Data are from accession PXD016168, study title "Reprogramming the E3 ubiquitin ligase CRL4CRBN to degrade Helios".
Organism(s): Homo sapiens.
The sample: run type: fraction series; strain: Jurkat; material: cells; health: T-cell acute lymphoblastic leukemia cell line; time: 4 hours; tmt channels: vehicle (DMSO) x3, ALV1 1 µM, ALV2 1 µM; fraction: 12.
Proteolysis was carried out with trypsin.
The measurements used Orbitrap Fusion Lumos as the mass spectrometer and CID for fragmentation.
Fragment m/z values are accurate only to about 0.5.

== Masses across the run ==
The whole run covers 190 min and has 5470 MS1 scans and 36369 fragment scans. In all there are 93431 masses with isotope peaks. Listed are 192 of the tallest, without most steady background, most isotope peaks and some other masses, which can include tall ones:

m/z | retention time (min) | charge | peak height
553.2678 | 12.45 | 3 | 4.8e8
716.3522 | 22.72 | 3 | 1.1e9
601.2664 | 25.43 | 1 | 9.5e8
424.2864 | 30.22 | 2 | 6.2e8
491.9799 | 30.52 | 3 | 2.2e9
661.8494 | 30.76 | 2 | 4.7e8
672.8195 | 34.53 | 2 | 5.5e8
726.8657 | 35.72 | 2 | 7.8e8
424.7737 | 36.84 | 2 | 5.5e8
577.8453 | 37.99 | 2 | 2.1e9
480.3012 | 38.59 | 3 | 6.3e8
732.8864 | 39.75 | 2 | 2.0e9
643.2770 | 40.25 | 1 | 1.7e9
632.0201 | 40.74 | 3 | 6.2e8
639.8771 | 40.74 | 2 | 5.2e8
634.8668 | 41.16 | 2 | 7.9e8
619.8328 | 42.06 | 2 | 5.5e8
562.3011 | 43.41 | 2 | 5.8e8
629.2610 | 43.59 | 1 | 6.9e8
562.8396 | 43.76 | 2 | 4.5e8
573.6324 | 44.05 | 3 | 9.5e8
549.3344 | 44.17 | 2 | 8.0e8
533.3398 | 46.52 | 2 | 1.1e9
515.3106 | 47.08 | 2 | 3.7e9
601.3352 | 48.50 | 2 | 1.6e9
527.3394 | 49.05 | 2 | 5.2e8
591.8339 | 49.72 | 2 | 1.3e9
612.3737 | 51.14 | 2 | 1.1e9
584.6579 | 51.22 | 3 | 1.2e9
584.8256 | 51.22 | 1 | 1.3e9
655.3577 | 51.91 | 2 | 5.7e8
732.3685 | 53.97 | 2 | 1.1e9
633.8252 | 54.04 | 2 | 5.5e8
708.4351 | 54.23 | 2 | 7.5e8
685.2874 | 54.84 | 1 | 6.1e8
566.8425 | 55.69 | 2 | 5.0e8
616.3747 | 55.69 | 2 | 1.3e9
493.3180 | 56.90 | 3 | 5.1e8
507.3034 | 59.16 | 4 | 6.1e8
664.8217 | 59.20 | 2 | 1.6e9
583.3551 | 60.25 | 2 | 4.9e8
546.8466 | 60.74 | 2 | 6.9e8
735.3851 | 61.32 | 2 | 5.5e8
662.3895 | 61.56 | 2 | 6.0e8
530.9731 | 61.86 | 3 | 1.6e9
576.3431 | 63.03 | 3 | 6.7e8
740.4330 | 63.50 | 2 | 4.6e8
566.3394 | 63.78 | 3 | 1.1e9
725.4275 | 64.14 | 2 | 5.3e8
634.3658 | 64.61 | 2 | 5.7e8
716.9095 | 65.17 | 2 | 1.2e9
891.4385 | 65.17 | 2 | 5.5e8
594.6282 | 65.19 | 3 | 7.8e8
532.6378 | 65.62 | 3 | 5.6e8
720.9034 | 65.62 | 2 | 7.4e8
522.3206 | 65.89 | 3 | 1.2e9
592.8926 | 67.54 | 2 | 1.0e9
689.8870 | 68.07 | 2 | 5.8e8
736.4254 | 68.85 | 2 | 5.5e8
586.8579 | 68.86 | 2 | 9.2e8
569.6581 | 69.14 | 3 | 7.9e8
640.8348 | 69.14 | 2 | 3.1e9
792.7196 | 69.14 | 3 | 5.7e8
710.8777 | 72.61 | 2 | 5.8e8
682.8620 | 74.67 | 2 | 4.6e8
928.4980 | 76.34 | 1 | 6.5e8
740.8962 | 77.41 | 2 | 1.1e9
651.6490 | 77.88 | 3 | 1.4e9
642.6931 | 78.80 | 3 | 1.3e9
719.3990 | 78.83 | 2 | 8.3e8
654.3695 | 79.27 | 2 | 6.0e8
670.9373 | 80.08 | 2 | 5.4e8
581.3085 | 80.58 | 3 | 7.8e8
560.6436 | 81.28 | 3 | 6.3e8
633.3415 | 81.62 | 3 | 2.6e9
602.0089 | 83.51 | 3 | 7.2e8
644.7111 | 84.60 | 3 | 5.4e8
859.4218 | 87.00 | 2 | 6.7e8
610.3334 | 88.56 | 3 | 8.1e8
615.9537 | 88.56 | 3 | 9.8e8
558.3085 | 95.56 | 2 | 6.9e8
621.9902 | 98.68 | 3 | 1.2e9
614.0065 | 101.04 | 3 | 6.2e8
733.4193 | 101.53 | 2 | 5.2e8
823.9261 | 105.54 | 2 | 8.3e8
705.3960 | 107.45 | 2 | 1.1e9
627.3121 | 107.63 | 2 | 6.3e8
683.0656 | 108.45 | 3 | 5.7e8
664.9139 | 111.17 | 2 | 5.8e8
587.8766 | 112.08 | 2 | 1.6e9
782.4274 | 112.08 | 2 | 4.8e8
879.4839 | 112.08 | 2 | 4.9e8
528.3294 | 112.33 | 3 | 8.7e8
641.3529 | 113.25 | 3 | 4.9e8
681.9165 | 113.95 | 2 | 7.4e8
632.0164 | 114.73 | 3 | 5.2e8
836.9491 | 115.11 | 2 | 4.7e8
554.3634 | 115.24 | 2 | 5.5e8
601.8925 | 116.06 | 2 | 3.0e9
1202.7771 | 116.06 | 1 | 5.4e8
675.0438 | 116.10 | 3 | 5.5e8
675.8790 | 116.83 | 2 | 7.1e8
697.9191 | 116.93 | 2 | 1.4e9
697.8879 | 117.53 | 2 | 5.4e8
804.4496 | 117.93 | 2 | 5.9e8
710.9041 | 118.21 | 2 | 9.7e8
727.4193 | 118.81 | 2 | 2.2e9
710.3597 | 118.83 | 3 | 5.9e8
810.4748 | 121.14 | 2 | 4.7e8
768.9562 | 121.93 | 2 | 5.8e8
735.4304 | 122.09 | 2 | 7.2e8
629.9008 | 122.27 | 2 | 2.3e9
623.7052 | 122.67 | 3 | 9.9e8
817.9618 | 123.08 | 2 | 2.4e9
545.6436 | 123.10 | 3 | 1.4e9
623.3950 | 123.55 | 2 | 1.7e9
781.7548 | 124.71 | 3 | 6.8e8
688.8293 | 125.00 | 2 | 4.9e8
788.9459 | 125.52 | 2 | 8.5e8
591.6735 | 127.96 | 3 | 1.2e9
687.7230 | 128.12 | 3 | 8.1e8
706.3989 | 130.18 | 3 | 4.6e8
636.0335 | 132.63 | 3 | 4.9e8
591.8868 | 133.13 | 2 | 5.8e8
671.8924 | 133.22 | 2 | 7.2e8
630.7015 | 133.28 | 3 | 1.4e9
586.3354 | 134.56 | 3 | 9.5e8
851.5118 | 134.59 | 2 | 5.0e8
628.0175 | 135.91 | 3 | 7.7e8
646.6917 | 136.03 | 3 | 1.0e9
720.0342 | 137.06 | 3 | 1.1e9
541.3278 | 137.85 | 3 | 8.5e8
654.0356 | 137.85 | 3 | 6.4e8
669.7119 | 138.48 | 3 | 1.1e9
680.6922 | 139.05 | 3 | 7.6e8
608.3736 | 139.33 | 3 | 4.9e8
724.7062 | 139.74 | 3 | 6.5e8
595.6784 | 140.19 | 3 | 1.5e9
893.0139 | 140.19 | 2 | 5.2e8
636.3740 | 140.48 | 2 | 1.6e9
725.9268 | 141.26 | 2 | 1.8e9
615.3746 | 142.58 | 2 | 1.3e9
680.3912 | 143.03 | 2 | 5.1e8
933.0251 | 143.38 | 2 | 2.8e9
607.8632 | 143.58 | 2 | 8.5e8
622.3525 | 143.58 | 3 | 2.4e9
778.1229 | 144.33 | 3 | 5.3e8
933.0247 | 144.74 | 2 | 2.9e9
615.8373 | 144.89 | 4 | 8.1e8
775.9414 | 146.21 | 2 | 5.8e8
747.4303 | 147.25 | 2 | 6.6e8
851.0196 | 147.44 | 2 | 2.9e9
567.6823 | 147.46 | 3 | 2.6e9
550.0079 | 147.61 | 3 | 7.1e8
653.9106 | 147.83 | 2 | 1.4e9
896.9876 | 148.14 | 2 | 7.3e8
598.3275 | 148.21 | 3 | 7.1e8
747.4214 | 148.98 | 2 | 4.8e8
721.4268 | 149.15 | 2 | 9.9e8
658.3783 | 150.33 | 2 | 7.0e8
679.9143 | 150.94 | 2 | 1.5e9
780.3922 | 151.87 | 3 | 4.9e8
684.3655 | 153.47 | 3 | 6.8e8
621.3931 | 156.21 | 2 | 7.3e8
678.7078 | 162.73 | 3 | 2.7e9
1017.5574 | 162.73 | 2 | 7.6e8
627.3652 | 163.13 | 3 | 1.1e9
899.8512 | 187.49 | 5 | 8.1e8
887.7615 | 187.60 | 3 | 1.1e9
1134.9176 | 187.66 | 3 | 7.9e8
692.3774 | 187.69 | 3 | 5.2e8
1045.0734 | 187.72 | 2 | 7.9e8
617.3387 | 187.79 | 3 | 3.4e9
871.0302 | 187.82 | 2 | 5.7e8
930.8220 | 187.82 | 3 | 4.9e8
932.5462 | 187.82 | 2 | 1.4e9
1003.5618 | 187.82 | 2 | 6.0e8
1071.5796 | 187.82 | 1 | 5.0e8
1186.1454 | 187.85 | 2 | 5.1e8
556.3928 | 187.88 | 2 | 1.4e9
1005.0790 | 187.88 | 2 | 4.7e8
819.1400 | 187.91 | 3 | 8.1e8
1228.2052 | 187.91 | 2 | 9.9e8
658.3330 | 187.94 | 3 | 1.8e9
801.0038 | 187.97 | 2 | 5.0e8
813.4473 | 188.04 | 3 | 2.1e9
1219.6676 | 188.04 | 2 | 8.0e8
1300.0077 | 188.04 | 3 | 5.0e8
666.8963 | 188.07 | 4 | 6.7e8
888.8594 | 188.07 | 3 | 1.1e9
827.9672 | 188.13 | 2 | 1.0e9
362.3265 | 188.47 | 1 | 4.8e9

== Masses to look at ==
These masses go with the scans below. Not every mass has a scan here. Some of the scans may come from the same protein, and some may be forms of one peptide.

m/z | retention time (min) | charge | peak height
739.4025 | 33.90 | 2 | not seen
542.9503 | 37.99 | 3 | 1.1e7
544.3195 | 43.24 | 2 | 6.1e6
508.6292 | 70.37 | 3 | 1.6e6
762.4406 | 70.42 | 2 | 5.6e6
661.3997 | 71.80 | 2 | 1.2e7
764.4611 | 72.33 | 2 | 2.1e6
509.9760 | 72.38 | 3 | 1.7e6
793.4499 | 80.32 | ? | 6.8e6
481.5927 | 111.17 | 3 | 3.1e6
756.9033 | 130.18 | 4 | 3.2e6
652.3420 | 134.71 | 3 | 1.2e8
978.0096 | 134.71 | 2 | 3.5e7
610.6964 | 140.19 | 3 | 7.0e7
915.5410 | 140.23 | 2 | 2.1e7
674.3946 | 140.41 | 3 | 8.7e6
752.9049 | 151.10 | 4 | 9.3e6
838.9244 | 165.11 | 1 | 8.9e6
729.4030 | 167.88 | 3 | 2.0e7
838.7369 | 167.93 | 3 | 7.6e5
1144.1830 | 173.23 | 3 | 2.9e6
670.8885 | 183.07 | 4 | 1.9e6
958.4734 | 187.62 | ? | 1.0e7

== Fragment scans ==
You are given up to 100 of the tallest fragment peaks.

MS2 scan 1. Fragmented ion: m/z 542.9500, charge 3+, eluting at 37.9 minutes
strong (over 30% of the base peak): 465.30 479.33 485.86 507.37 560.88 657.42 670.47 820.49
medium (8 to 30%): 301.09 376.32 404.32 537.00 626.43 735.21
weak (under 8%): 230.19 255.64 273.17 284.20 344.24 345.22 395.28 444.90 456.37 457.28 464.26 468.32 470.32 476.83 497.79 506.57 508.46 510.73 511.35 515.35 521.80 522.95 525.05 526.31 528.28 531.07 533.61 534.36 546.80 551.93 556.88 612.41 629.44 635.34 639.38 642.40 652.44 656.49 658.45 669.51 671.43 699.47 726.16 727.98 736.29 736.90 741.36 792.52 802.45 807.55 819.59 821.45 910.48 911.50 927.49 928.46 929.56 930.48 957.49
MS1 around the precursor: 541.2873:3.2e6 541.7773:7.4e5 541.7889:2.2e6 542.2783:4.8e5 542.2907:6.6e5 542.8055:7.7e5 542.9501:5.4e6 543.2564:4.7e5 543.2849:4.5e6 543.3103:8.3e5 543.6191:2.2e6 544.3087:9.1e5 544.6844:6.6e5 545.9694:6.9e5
Ion assignments: 670.47 is y3, 479.33 is b6++, 507.37 is y2, 820.49 is b5, 657.42 is b4, 485.86 is y5++, 560.88 is b7++, 404.32 is y4++, 376.32 is y1, 626.43 is b8++, 537.00 is precursor-H2O+++, 671.43 is y3 iso1, 642.40 is y8++, 821.45 is b5 iso1, 807.55 is y4, 344.24 is b1, 957.49 is b6, 508.46 is y2 iso1, 658.45 is b4 iso1, 470.32 is b6-H2O++, 528.28 is b3
Proposed peptide: (tmt)-NPSEYHYMK(tmt)
Reliability: very high, 99%
Not ruled out: none in contention

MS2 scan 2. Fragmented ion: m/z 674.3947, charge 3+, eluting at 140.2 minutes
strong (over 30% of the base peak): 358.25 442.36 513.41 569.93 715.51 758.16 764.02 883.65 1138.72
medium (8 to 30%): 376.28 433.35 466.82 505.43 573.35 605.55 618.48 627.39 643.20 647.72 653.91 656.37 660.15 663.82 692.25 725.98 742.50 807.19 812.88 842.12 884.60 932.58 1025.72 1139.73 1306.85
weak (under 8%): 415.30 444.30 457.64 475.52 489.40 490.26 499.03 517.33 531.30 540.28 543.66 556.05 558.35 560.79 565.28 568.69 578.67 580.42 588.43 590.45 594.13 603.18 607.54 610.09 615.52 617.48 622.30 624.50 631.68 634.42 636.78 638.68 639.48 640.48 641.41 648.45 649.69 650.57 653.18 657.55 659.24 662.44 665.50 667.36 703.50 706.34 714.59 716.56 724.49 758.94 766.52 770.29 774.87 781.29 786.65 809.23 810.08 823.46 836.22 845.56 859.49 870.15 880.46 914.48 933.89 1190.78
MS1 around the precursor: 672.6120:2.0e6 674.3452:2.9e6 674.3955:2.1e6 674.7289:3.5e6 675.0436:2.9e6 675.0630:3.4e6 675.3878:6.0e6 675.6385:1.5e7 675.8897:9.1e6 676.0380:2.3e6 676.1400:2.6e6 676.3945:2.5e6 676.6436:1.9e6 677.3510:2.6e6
Ion assignments: 569.93 is b9++, 883.65 is y6, 442.36 is y6++, 513.41 is b8++, 1138.72 is b9, 715.51 is y4, 358.25 is b1, 653.91 is b11++, 1025.72 is b8, 618.48 is y3, 742.50 is b5, 376.28 is y1, 884.60 is y6 iso1, 1306.85 is b11, 505.43 is y2, 1139.73 is b9 iso1, 640.48 is y10++, 716.56 is y4 iso1, 724.49 is b5-H2O, 786.65 is y5
Proposed peptide: (tmt)-QPSSLPEGLPAPLEK(tmt)
Reliability: very high, 99%
Not ruled out: none in contention

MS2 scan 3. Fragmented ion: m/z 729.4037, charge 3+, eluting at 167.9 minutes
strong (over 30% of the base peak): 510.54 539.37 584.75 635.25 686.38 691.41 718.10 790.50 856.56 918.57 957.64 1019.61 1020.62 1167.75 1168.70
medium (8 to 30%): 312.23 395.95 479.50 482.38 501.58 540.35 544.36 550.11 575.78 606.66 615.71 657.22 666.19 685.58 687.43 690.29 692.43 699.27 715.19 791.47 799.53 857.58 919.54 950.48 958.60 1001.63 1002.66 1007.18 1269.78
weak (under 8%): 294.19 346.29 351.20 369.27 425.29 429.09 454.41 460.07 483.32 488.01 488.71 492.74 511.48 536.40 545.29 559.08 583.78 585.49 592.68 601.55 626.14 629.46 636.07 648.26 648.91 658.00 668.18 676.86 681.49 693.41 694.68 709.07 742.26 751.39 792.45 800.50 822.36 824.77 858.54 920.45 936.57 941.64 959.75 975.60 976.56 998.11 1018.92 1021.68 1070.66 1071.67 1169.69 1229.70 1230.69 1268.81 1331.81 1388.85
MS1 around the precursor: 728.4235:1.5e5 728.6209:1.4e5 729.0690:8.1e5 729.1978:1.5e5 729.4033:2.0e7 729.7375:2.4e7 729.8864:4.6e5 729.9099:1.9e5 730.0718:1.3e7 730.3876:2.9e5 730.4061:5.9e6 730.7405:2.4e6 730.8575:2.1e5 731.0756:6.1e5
Ion assignments: 584.75 is y11++, 1019.61 is b7, 686.38 is y6, 510.54 is b7++, 691.41 is b4, 790.50 is b5, 856.56 is y8, 1167.75 is y11, 635.25 is y12++, 539.37 is y5, 957.64 is y9, 918.57 is b6, 685.58 is b11-H2O++, 857.58 is y8 iso1, 687.43 is y6 iso1, 791.47 is b5 iso1, 919.54 is b6 iso1, 395.95 is b5++, 692.43 is b4 iso1, 479.50 is y9++, 606.66 is b9-H2O++, 544.36 is b3, 799.53 is y7, 482.38 is y4, 540.35 is y5 iso1, 699.27 is y13++, 657.22 is b10-H2O++, 615.71 is b9++, 950.48 is b16++, 666.19 is b10++, 1002.66 is b7-NH3, 1001.63 is b7-H2O, 1070.66 is y10, 800.50 is y7 iso1, 1229.70 is b9, 1268.81 is y12, 545.29 is b3 iso1, 483.32 is y4 iso1, 425.29 is y3
Proposed peptide: (tmt)-QADFVQTPITGIFGGHIR
Reliability: very high, 99%
Not ruled out: none in contention

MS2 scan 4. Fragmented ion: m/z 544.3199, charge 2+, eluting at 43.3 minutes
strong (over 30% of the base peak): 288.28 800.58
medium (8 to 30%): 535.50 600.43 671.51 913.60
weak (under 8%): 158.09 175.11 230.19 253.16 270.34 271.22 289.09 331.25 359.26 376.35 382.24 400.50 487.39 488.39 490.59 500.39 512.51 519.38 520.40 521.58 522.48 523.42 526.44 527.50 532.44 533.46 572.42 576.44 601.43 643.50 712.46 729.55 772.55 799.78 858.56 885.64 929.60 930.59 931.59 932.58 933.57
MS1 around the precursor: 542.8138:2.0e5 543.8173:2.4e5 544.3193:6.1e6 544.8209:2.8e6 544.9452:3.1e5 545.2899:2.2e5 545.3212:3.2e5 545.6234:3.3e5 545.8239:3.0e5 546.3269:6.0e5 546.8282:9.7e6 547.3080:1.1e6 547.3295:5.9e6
Ion assignments: 800.58 is b5, 288.28 is y2, 671.51 is b4, 913.60 is b6, 535.50 is precursor-H2O++, 600.43 is b3, 729.55 is y6, 772.55 is a5, 487.39 is b2, 175.11 is y1, 359.26 is b1, 271.22 is y2-NH3, 331.25 is a1
Proposed peptide: (tmt)-EQLAELR
Reliability: very high, 98%
Not ruled out: none in contention

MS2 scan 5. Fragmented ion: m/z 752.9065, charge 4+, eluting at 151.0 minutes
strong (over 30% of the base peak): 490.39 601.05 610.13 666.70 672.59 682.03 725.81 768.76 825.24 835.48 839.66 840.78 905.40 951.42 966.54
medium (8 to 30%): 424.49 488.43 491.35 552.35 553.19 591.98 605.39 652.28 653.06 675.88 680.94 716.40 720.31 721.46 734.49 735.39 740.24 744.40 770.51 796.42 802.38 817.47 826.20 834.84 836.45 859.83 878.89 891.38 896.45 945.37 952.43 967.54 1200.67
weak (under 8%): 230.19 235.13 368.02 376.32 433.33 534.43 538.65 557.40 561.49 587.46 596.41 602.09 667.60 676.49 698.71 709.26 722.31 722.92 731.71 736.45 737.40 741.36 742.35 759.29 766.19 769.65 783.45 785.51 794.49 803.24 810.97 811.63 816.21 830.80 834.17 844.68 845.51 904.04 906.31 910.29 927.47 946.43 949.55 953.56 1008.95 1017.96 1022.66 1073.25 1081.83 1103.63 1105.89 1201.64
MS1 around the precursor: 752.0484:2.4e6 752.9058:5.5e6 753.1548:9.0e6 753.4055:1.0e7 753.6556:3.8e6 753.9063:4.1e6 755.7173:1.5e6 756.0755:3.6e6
Ion assignments: 682.03 is b13+++, 666.70 is b7++, 905.40 is b11++, 768.76 is b9++, 835.48 is y5, 610.13 is b6++, 825.24 is b10++, 840.78 is b17+++, 725.81 is b14+++, 966.54 is y6, 601.05 is y8++, 490.39 is y2, 839.66 is y12++, 740.24 is b8++, 605.39 is y3, 721.46 is y16+++, 836.45 is y5 iso1, 716.40 is y4-H2O or b2-H2O, 802.38 is b16+++ or y18-H2O+++, 553.19 is b5++, 734.49 is y4 or b2, 967.54 is y6 iso1, 488.43 is b4++, 878.89 is b18+++, 424.49 is b3++, 552.35 is y7++, 1200.67 is y8, 817.47 is y5-H2O, 680.94 is y9++, 491.35 is y2 iso1, 376.32 is y1, 1201.64 is y8 iso1, 1103.63 is y7
Proposed peptide: (tmt)-K(tmt)FIQENIFGIC(cam)PHMTEDNK(tmt)
Reliability: very high, 99%
Not ruled out: none in contention

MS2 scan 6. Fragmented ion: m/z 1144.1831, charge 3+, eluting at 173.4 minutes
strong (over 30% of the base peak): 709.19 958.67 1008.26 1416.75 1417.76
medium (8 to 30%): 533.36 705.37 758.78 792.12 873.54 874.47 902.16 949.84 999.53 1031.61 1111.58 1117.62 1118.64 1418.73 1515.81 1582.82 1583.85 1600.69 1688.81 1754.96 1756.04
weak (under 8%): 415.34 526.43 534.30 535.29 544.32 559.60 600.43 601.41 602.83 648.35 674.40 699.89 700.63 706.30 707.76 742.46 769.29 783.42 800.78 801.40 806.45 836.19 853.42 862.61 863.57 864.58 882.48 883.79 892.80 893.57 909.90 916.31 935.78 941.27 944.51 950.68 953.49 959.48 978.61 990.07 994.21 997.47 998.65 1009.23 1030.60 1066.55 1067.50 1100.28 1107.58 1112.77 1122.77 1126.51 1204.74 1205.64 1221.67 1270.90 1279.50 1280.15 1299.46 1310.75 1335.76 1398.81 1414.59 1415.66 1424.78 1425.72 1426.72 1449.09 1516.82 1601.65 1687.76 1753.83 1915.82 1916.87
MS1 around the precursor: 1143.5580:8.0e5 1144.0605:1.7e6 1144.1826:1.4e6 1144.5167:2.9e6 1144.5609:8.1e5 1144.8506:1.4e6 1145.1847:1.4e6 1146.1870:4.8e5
Ion assignments: 1416.75 is y14, 1417.76 is y14 iso1, 1008.26 is b16++, 709.19 is y14++, 958.67 is b15++, 873.54 is y9, 902.16 is b14++, 758.78 is y15++, 1117.62 is y11, 1582.82 is b12-H2O, 874.47 is y9 iso1, 1515.81 is y15, 1688.81 is b13 iso1, 1600.69 is b12, 1118.64 is y11 iso1, 1601.65 is b12 iso1, 1687.76 is b13, 1204.74 is y12, 535.29 is y5, 1915.82 is b15, 1414.59 is b10, 1516.82 is y15 iso1, 602.83 is y12++, 997.47 is b6, 1415.66 is b10 iso1, 648.35 is y6, 998.65 is b6 iso1, 674.40 is b4-H3PO4, 1205.64 is y12 iso1, 1398.81 is y14-H2O, 1066.55 is y21++
Proposed peptide: (tmt)-TC(cam)NS(ph)PQNSTDSVSDIVPDSPFPGALGSDTR
Reliability: high, 90%
Not ruled out: none in contention

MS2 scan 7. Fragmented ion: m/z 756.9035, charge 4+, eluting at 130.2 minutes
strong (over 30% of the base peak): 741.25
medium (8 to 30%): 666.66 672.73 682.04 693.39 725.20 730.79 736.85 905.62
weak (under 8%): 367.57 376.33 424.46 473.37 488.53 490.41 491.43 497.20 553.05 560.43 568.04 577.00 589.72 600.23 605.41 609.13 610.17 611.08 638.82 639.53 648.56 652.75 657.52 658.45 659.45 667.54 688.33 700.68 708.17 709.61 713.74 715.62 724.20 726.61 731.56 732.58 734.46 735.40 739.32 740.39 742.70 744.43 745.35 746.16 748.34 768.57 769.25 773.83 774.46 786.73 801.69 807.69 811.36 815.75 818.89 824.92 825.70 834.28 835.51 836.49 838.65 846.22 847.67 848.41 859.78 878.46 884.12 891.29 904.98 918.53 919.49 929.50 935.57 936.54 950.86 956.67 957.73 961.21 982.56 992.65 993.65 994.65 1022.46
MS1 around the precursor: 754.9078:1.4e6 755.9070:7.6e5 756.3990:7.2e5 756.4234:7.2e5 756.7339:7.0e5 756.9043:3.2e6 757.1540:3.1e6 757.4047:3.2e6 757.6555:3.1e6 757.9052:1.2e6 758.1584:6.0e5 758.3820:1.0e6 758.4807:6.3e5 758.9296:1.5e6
Compared with scan 5, this peptide measures about 15.99 Da heavier. The peaks in common include scan 5's b7++, b9++, b13+++, y2, y3 and y5. Moved by the same mass, divided by the ion's charge: scan 5's b14+++ to 730.79, y6 to 982.56.
Ion assignments: 730.79 is b14+++, 666.66 is b7++, 682.04 is b13+++, 835.51 is y5, 768.57 is b9++, 490.41 is y2, 847.67 is b3, 982.56 is y6, 605.41 is y3, 836.49 is y5 iso1, 491.43 is y2 iso1
Proposed peptide: (tmt)-K(tmt)FIQENIFGIC(cam)PHM(ox)TEDNK(tmt)
Reliability: very high, 99%
Not ruled out: none in contention

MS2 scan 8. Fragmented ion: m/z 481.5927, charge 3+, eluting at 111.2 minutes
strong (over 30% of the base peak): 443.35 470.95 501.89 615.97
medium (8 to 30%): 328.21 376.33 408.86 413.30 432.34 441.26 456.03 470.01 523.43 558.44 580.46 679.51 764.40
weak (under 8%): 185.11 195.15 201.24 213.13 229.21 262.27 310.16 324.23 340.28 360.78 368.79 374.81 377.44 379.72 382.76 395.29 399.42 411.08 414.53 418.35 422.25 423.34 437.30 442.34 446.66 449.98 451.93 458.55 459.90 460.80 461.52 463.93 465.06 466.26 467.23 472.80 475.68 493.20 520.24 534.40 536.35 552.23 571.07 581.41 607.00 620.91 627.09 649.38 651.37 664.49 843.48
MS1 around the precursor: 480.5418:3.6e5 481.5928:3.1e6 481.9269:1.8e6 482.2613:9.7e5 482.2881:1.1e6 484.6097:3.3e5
Ion assignments: 501.89 is y6++, 615.97 is y8++, 443.35 is y9+++, 580.46 is y3, 558.44 is y7++, 328.21 is b3, 441.26 is b4, 408.86 is y5++, 376.33 is y1, 413.30 is a4, 679.51 is y4, 523.43 is y2, 432.34 is b7++, 764.40 is b6, 213.13 is b2, 460.80 is b8++, 185.11 is a2, 340.28 is y4++, 382.76 is b6++, 534.40 is b9++, 262.27 is y2++, 310.16 is b3-H2O, 195.15 is b2-H2O, 664.49 is y9++, 581.41 is y3 iso1, 442.34 is b4 iso1, 377.44 is y1 iso1
Proposed peptide: DPDIWHVGFK(tmt)
Reliability: very high, 99%
Not ruled out: none in contention

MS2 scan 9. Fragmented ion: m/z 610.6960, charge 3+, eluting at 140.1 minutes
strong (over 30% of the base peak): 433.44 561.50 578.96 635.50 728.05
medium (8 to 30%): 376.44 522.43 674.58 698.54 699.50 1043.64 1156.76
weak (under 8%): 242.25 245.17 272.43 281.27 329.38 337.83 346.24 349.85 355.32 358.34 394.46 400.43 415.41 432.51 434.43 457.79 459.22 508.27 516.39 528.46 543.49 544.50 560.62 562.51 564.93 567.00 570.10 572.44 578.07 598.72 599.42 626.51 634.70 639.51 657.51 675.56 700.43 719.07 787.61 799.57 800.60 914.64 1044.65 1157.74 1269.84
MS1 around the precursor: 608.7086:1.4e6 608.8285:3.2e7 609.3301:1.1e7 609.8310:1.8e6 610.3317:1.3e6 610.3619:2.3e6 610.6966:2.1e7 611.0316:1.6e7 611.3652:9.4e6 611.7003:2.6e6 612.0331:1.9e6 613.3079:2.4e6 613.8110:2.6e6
Ion assignments: 578.96 is b9++, 433.44 is y2, 635.50 is b10++, 561.50 is y3, 728.05 is b12++, 1043.64 is b8, 522.43 is b8++, 1156.76 is b9, 674.58 is y4, 698.54 is b5, 376.44 is y1, 337.83 is y4++, 799.57 is b6, 599.42 is b4, 544.50 is y3-NH3, 1269.84 is b10, 657.51 is y4-NH3, 434.43 is y2 iso1, 1044.65 is b8 iso1, 281.27 is y3++, 528.46 is b3, 1157.74 is b9 iso1, 562.51 is y3 iso1, 914.64 is b7, 800.60 is b6 iso1, 675.56 is y4 iso1
Proposed peptide: (tmt)-QGLAVTDEILQGK(tmt)
Reliability: very high, 99%
Not ruled out: none in contention

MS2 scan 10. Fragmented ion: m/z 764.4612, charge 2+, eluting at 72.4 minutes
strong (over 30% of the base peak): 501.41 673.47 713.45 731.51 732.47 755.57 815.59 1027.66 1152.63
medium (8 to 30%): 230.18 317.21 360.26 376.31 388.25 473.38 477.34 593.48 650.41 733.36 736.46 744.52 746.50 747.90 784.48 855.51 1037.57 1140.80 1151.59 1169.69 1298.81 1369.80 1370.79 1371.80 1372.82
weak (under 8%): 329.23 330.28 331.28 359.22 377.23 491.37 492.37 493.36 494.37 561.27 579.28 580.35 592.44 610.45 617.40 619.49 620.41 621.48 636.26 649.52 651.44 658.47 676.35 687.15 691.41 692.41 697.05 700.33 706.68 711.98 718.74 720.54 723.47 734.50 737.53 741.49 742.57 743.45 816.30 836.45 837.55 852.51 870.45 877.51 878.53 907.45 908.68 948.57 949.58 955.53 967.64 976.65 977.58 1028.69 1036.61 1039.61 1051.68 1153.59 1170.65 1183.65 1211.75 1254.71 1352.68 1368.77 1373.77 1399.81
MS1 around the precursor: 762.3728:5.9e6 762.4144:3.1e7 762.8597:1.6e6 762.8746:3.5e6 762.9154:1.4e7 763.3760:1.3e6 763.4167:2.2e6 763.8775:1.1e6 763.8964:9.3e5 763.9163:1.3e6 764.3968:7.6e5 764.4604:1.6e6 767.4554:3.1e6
Ion assignments: 1027.66 is y8, 501.41 is b3, 713.45 is b5, 673.47 is y4, 815.59 is y6, 755.57 is precursor-H2O++, 1152.63 is b10, 376.31 is y1, 388.25 is b2, 855.51 is b7, 473.38 is a3, 477.34 is y2, 1140.80 is y9, 784.48 is b6, 317.21 is b1, 744.52 is y5, 360.26 is a2, 837.55 is b7-H2O, 1051.68 is b9, 377.23 is y1 iso1, 1211.75 is y10, 1028.69 is y8 iso1, 1153.59 is b10 iso1
Proposed peptide: (tmt)-SALPDAAPVTK(tmt)
Reliability: very high, 99%
Not ruled out: none in contention

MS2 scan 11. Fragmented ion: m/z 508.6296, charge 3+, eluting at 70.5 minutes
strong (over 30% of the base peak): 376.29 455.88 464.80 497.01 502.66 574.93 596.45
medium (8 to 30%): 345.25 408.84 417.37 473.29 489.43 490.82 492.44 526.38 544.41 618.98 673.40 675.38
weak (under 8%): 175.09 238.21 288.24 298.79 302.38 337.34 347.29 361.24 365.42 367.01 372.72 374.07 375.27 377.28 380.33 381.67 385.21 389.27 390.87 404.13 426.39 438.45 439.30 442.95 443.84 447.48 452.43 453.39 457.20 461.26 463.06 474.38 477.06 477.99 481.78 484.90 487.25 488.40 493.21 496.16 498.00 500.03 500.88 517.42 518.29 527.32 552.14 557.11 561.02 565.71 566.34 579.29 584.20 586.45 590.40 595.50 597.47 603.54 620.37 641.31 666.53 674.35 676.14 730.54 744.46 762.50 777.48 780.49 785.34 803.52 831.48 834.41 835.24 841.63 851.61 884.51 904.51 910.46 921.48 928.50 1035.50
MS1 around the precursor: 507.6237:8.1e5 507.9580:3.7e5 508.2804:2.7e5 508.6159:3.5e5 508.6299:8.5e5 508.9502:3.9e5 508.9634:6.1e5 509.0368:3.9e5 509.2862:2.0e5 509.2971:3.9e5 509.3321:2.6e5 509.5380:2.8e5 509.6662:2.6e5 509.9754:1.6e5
Ion assignments: 464.80 is y9++, 596.45 is b4, 455.88 is y9-H2O++, 502.66 is precursor-H2O+++, 490.82 is b8++, 417.37 is b7-H2O++, 675.38 is b12++ or b5-H2O, 544.41 is y5, 345.25 is y3, 673.40 is y6, 618.98 is b11++, 473.29 is y4, 526.38 is y5-H2O or b9++, 597.47 is b4 iso1, 928.50 is y9, 372.72 is y7++, 910.46 is y9-H2O, 337.34 is y6++, 831.48 is y8, 288.24 is y2, 390.87 is b6++, 780.49 is b6, 762.50 is b6-H2O, 175.09 is y1, 474.38 is y4 iso1, 674.35 is y6 iso1
Proposed peptide: (tmt)-PVAVPSAEAQGLR
Reliability: very high, 99%
Not ruled out: none in contention

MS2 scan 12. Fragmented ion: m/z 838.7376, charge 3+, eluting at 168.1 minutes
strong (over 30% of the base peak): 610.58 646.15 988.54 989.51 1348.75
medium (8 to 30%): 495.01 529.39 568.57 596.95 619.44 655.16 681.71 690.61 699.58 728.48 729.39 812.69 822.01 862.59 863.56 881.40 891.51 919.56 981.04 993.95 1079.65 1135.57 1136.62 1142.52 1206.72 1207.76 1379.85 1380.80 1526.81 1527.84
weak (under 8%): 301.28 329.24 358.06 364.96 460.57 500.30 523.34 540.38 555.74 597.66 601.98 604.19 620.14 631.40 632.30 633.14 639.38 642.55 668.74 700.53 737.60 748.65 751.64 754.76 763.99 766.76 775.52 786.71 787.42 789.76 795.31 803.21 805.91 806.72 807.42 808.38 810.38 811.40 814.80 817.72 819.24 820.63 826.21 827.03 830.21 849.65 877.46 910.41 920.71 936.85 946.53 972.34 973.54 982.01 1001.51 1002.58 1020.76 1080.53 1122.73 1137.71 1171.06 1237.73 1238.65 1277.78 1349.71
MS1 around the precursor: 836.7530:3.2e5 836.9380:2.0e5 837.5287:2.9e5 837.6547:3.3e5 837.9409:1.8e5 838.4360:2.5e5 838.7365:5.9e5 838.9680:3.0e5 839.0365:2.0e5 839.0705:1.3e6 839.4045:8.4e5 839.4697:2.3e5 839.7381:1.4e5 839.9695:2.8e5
Ion assignments: 646.15 is b11-H2O++, 988.54 is y8, 989.51 is y8 iso1, 610.58 is b10-H2O++, 728.48 is y6, 690.61 is b12++, 1135.57 is y9, 495.01 is y8++, 568.57 is y9++, 619.44 is b10++, 862.59 is b6, 699.58 is b5, 729.39 is y6 iso1, 655.16 is b11++, 1206.72 is y10, 1379.85 is b12, 863.56 is b6 iso1, 891.51 is y7, 1526.81 is b13, 529.39 is b3, 1079.65 is b8, 1142.52 is b19++, 919.56 is b7, 812.69 is b14++, 827.03 is y15++, 642.55 is b4, 700.53 is b5 iso1, 763.99 is b13++, 500.30 is y4, 920.71 is b7 iso1, 1237.73 is b10, 1238.65 is b10 iso1, 631.40 is y5, 1080.53 is b8 iso1, 639.38 is y11++, 1277.78 is y11
Proposed peptide: (tmt)-LADLGYGC(cam)GTAAFPYPMMHGR
Reliability: very high, 99%
Not ruled out: none in contention

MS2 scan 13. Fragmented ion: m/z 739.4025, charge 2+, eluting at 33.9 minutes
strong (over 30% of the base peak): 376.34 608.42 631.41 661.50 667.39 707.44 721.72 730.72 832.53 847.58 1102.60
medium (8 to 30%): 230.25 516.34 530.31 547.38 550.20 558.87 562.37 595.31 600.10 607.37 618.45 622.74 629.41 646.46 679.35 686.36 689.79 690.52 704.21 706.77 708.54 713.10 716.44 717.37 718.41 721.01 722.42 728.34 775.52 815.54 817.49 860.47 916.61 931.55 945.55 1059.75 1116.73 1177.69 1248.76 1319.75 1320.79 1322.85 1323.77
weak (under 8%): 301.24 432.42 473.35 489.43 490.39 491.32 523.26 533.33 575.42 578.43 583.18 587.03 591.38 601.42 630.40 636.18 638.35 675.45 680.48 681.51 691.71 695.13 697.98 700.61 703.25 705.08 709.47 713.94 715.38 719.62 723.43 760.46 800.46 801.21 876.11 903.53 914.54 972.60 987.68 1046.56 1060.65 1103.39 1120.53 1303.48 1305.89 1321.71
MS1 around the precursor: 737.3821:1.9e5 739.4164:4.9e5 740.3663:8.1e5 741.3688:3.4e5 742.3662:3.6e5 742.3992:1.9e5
Ion assignments: 730.72 is precursor-H2O++, 832.53 is y6, 608.42 is y10++, 376.34 is y1, 1102.60 is b11, 661.50 is y4, 618.45 is a6, 547.38 is y3, 629.41 is b6-NH3, 558.87 is y9++, 817.49 is b8, 646.46 is b6, 516.34 is b5-NH3, 1116.73 is y9, 945.55 is y7, 775.52 is y5, 931.55 is b9, 815.54 is y6-NH3, 686.36 is b7-NH3, 1059.75 is y8, 530.31 is y8++ or y3-NH3, 533.33 is b5, 490.39 is y2, 675.45 is a7, 800.46 is b8-NH3, 903.53 is a9, 914.54 is b9-NH3, 630.40 is b6-NH3 iso1
Proposed peptide: VYVGNLGNNGNK(tmt)
Reliability: very high, 99%
Not ruled out: none in contention

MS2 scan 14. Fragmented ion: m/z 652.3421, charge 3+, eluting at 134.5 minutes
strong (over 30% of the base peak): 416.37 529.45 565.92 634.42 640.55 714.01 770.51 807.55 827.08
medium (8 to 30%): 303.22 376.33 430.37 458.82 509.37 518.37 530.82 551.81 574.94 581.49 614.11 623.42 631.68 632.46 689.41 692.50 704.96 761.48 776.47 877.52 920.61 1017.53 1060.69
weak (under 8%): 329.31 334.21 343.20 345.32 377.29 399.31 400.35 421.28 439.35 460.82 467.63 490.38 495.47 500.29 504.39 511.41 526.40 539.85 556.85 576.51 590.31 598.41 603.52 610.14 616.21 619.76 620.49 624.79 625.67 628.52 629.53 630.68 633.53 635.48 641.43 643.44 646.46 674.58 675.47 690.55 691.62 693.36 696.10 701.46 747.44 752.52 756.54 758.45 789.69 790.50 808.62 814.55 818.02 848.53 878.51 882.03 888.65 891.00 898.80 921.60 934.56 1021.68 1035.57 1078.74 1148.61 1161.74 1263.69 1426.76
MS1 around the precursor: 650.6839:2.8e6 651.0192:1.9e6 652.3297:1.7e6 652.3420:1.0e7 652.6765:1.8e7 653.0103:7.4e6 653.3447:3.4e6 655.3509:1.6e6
Ion assignments: 770.51 is b12++, 565.92 is b9-H2O++, 807.55 is y6, 827.08 is b13++, 416.37 is y3, 714.01 is y12++ or b11++, 529.45 is y4 or b3, 623.42 is b10-H2O++, 518.37 is b8++, 303.22 is y2, 692.50 is y5, 509.37 is b8-H2O++, 704.96 is b11-H2O++ or y12-H2O++, 877.52 is b6, 761.48 is b12-H2O++, 920.61 is y7, 632.46 is b10++, 574.94 is b9++, 530.82 is y9-H2O++, 776.47 is b5, 458.82 is b7-H2O++, 1017.53 is b8-H2O, 581.49 is y10-H2O++, 1060.69 is y9-H2O, 689.41 is b4, 1035.57 is b8, 934.56 is b7, 539.85 is y9++, 1078.74 is y9, 1021.68 is y8, 808.62 is y6 iso1, 1263.69 is b10, 891.00 is b14++, 460.82 is y7++, 1161.74 is y10-H2O, 758.45 is b5-H2O, 790.50 is y6-NH3, 400.35 is b2, 690.55 is b4 iso1, 329.31 is b1, 693.36 is y5 iso1, 399.31 is y3-NH3, 1148.61 is b9, 675.47 is y5-NH3, 878.51 is b6 iso1, 921.60 is y7 iso1
Proposed peptide: (tmt)-VAEC(cam)STGTLDYILQR
Reliability: very high, 99%
Not ruled out: none in contention

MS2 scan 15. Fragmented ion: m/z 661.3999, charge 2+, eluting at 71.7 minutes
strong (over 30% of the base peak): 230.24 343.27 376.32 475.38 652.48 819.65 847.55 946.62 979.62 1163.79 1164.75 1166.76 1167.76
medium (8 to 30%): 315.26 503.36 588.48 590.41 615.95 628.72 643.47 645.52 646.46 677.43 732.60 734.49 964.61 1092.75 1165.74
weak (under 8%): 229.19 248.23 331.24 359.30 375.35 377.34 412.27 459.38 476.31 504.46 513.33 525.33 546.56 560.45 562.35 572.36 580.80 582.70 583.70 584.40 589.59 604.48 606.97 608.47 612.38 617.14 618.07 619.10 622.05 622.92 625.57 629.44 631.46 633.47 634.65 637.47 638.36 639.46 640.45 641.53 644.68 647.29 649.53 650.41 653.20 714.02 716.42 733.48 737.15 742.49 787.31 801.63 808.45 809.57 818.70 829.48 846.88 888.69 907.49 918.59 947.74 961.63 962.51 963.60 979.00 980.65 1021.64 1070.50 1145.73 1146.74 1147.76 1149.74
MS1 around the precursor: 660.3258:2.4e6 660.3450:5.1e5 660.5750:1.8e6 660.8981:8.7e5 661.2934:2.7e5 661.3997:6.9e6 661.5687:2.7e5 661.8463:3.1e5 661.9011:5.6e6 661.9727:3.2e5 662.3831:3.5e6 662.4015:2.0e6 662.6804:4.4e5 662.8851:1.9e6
Ion assignments: 979.62 is y7, 376.32 is y1, 946.62 is b7, 847.55 is b6, 819.65 is y6, 652.48 is precursor-H2O++, 475.38 is y2 or a2, 343.27 is b1, 645.52 is y4, 732.60 is y5, 503.36 is b2, 315.26 is a1, 590.41 is b3, 734.49 is b5, 677.43 is b4, 588.48 is y3, 646.46 is y4 iso1, 562.35 is a3, 962.51 is y7-NH3, 918.59 is a7, 980.65 is y7 iso1, 961.63 is y7-H2O, 572.36 is b3-H2O, 947.74 is b7 iso1, 716.42 is b5-H2O, 359.30 is y1-NH3, 963.60 is y7-NH3 iso1, 377.34 is y1 iso1, 589.59 is y3 iso1, 733.48 is y5 iso1, 504.46 is b2 iso1
Proposed peptide: (tmt)-IC(cam)SSGLVK(tmt)
Reliability: very high, 99%
Not ruled out: none in contention

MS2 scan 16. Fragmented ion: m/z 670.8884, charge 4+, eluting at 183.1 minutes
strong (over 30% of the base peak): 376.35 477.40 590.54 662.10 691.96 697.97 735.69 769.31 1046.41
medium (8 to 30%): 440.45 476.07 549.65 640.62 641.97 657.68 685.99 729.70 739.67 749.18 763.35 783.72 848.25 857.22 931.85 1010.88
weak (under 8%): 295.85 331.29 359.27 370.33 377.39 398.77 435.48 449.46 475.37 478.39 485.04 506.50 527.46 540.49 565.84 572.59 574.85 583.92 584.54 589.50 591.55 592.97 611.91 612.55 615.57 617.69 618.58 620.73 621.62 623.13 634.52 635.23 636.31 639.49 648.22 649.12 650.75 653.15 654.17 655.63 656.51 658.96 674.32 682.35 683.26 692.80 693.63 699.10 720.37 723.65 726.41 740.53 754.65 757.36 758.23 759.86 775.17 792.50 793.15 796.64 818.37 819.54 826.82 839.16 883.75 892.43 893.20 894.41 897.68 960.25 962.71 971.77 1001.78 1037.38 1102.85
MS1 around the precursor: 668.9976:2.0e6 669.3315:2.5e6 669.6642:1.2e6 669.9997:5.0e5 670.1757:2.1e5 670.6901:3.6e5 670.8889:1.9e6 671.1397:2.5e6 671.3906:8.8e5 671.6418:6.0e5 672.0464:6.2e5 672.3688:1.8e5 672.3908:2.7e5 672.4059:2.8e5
Ion assignments: 691.96 is y11++, 477.40 is y2, 1046.41 is b19++, 376.35 is y1, 590.54 is y3, 640.62 is b4, 857.22 is y14++, 848.25 is y14-H2O++, 931.85 is b16++, 1010.88 is b18++, 739.67 is b5, 549.65 is b9++, 749.18 is y12++ or b13-H2O++, 783.72 is y13-H2O++, 792.50 is y13++, 478.39 is y2 iso1, 591.55 is y3 iso1, 740.53 is b5 iso1, 960.25 is b17++, 796.64 is b6, 377.39 is y1 iso1, 897.68 is b7, 971.77 is y17++, 819.54 is y6
Proposed peptide: (tmt)-ILAIVGTAESNSEHPLGTAITK(tmt)
Reliability: very high, 99%
Not ruled out: none in contention

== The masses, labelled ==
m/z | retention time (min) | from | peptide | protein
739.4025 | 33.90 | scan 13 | VYVGNLGNNGNK(tmt) | SRSF3
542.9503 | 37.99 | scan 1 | (tmt)-NPSEYHYMK(tmt) | RPP14
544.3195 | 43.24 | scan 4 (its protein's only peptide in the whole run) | (tmt)-EQLAELR | GOLM2 (rests on one peptide)
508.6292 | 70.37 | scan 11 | (tmt)-PVAVPSAEAQGLR | UBN1
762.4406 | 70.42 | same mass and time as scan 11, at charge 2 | (tmt)-PVAVPSAEAQGLR | UBN1
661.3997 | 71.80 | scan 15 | (tmt)-IC(cam)SSGLVK(tmt) | RPP14
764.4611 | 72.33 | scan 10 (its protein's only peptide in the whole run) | (tmt)-SALPDAAPVTK(tmt) | ANKS6 (rests on one peptide)
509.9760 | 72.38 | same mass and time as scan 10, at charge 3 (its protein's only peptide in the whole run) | (tmt)-SALPDAAPVTK(tmt) | ANKS6 (rests on one peptide)
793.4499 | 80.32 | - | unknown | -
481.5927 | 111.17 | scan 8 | DPDIWHVGFK(tmt) | FTO
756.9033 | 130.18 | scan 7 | (tmt)-K(tmt)FIQENIFGIC(cam)PHM(ox)TEDNK(tmt) | PDIA3
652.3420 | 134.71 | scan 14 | (tmt)-VAEC(cam)STGTLDYILQR | FTO
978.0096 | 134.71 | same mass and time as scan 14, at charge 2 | (tmt)-VAEC(cam)STGTLDYILQR | FTO
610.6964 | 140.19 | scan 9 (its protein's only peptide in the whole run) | (tmt)-QGLAVTDEILQGK(tmt) | PAPOLG (rests on one peptide)
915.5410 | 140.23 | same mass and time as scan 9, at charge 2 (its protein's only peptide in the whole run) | (tmt)-QGLAVTDEILQGK(tmt) | PAPOLG (rests on one peptide)
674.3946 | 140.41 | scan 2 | (tmt)-QPSSLPEGLPAPLEK(tmt) | UBN1
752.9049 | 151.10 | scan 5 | (tmt)-K(tmt)FIQENIFGIC(cam)PHMTEDNK(tmt) | PDIA3
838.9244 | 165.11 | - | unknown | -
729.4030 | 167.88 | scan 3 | (tmt)-QADFVQTPITGIFGGHIR | USP10
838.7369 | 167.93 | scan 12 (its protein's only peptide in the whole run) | (tmt)-LADLGYGC(cam)GTAAFPYPMMHGR | C5orf24 (rests on one peptide)
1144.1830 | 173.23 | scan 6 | (tmt)-TC(cam)NS(ph)PQNSTDSVSDIVPDSPFPGALGSDTR | USP10
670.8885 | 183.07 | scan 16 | (tmt)-ILAIVGTAESNSEHPLGTAITK(tmt) | ATP7A
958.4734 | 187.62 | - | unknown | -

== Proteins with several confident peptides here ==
- Scans 1 and 15: 2 peptides of Ribonuclease P protein subunit p14 (RPP14, O95059). These scans cover residues 15-23 and 77-84 of its 124 residues.
- Scans 2 and 11: 2 peptides of Ubinuclein-1 (UBN1, Q9NPG3). These scans cover residues 268-280 and 349-363 of its 1134 residues.
- Scans 3 and 6: 2 peptides of Ubiquitin carboxyl-terminal hydrolase 10 (USP10, Q14694). These scans cover residues 208-237 and 594-611 of its 798 residues.
- Scans 8 and 14: 2 peptides of Alpha-ketoglutarate-dependent dioxygenase FTO (FTO, Q9C0B1). These scans cover residues 266-275 and 323-337 of its 505 residues.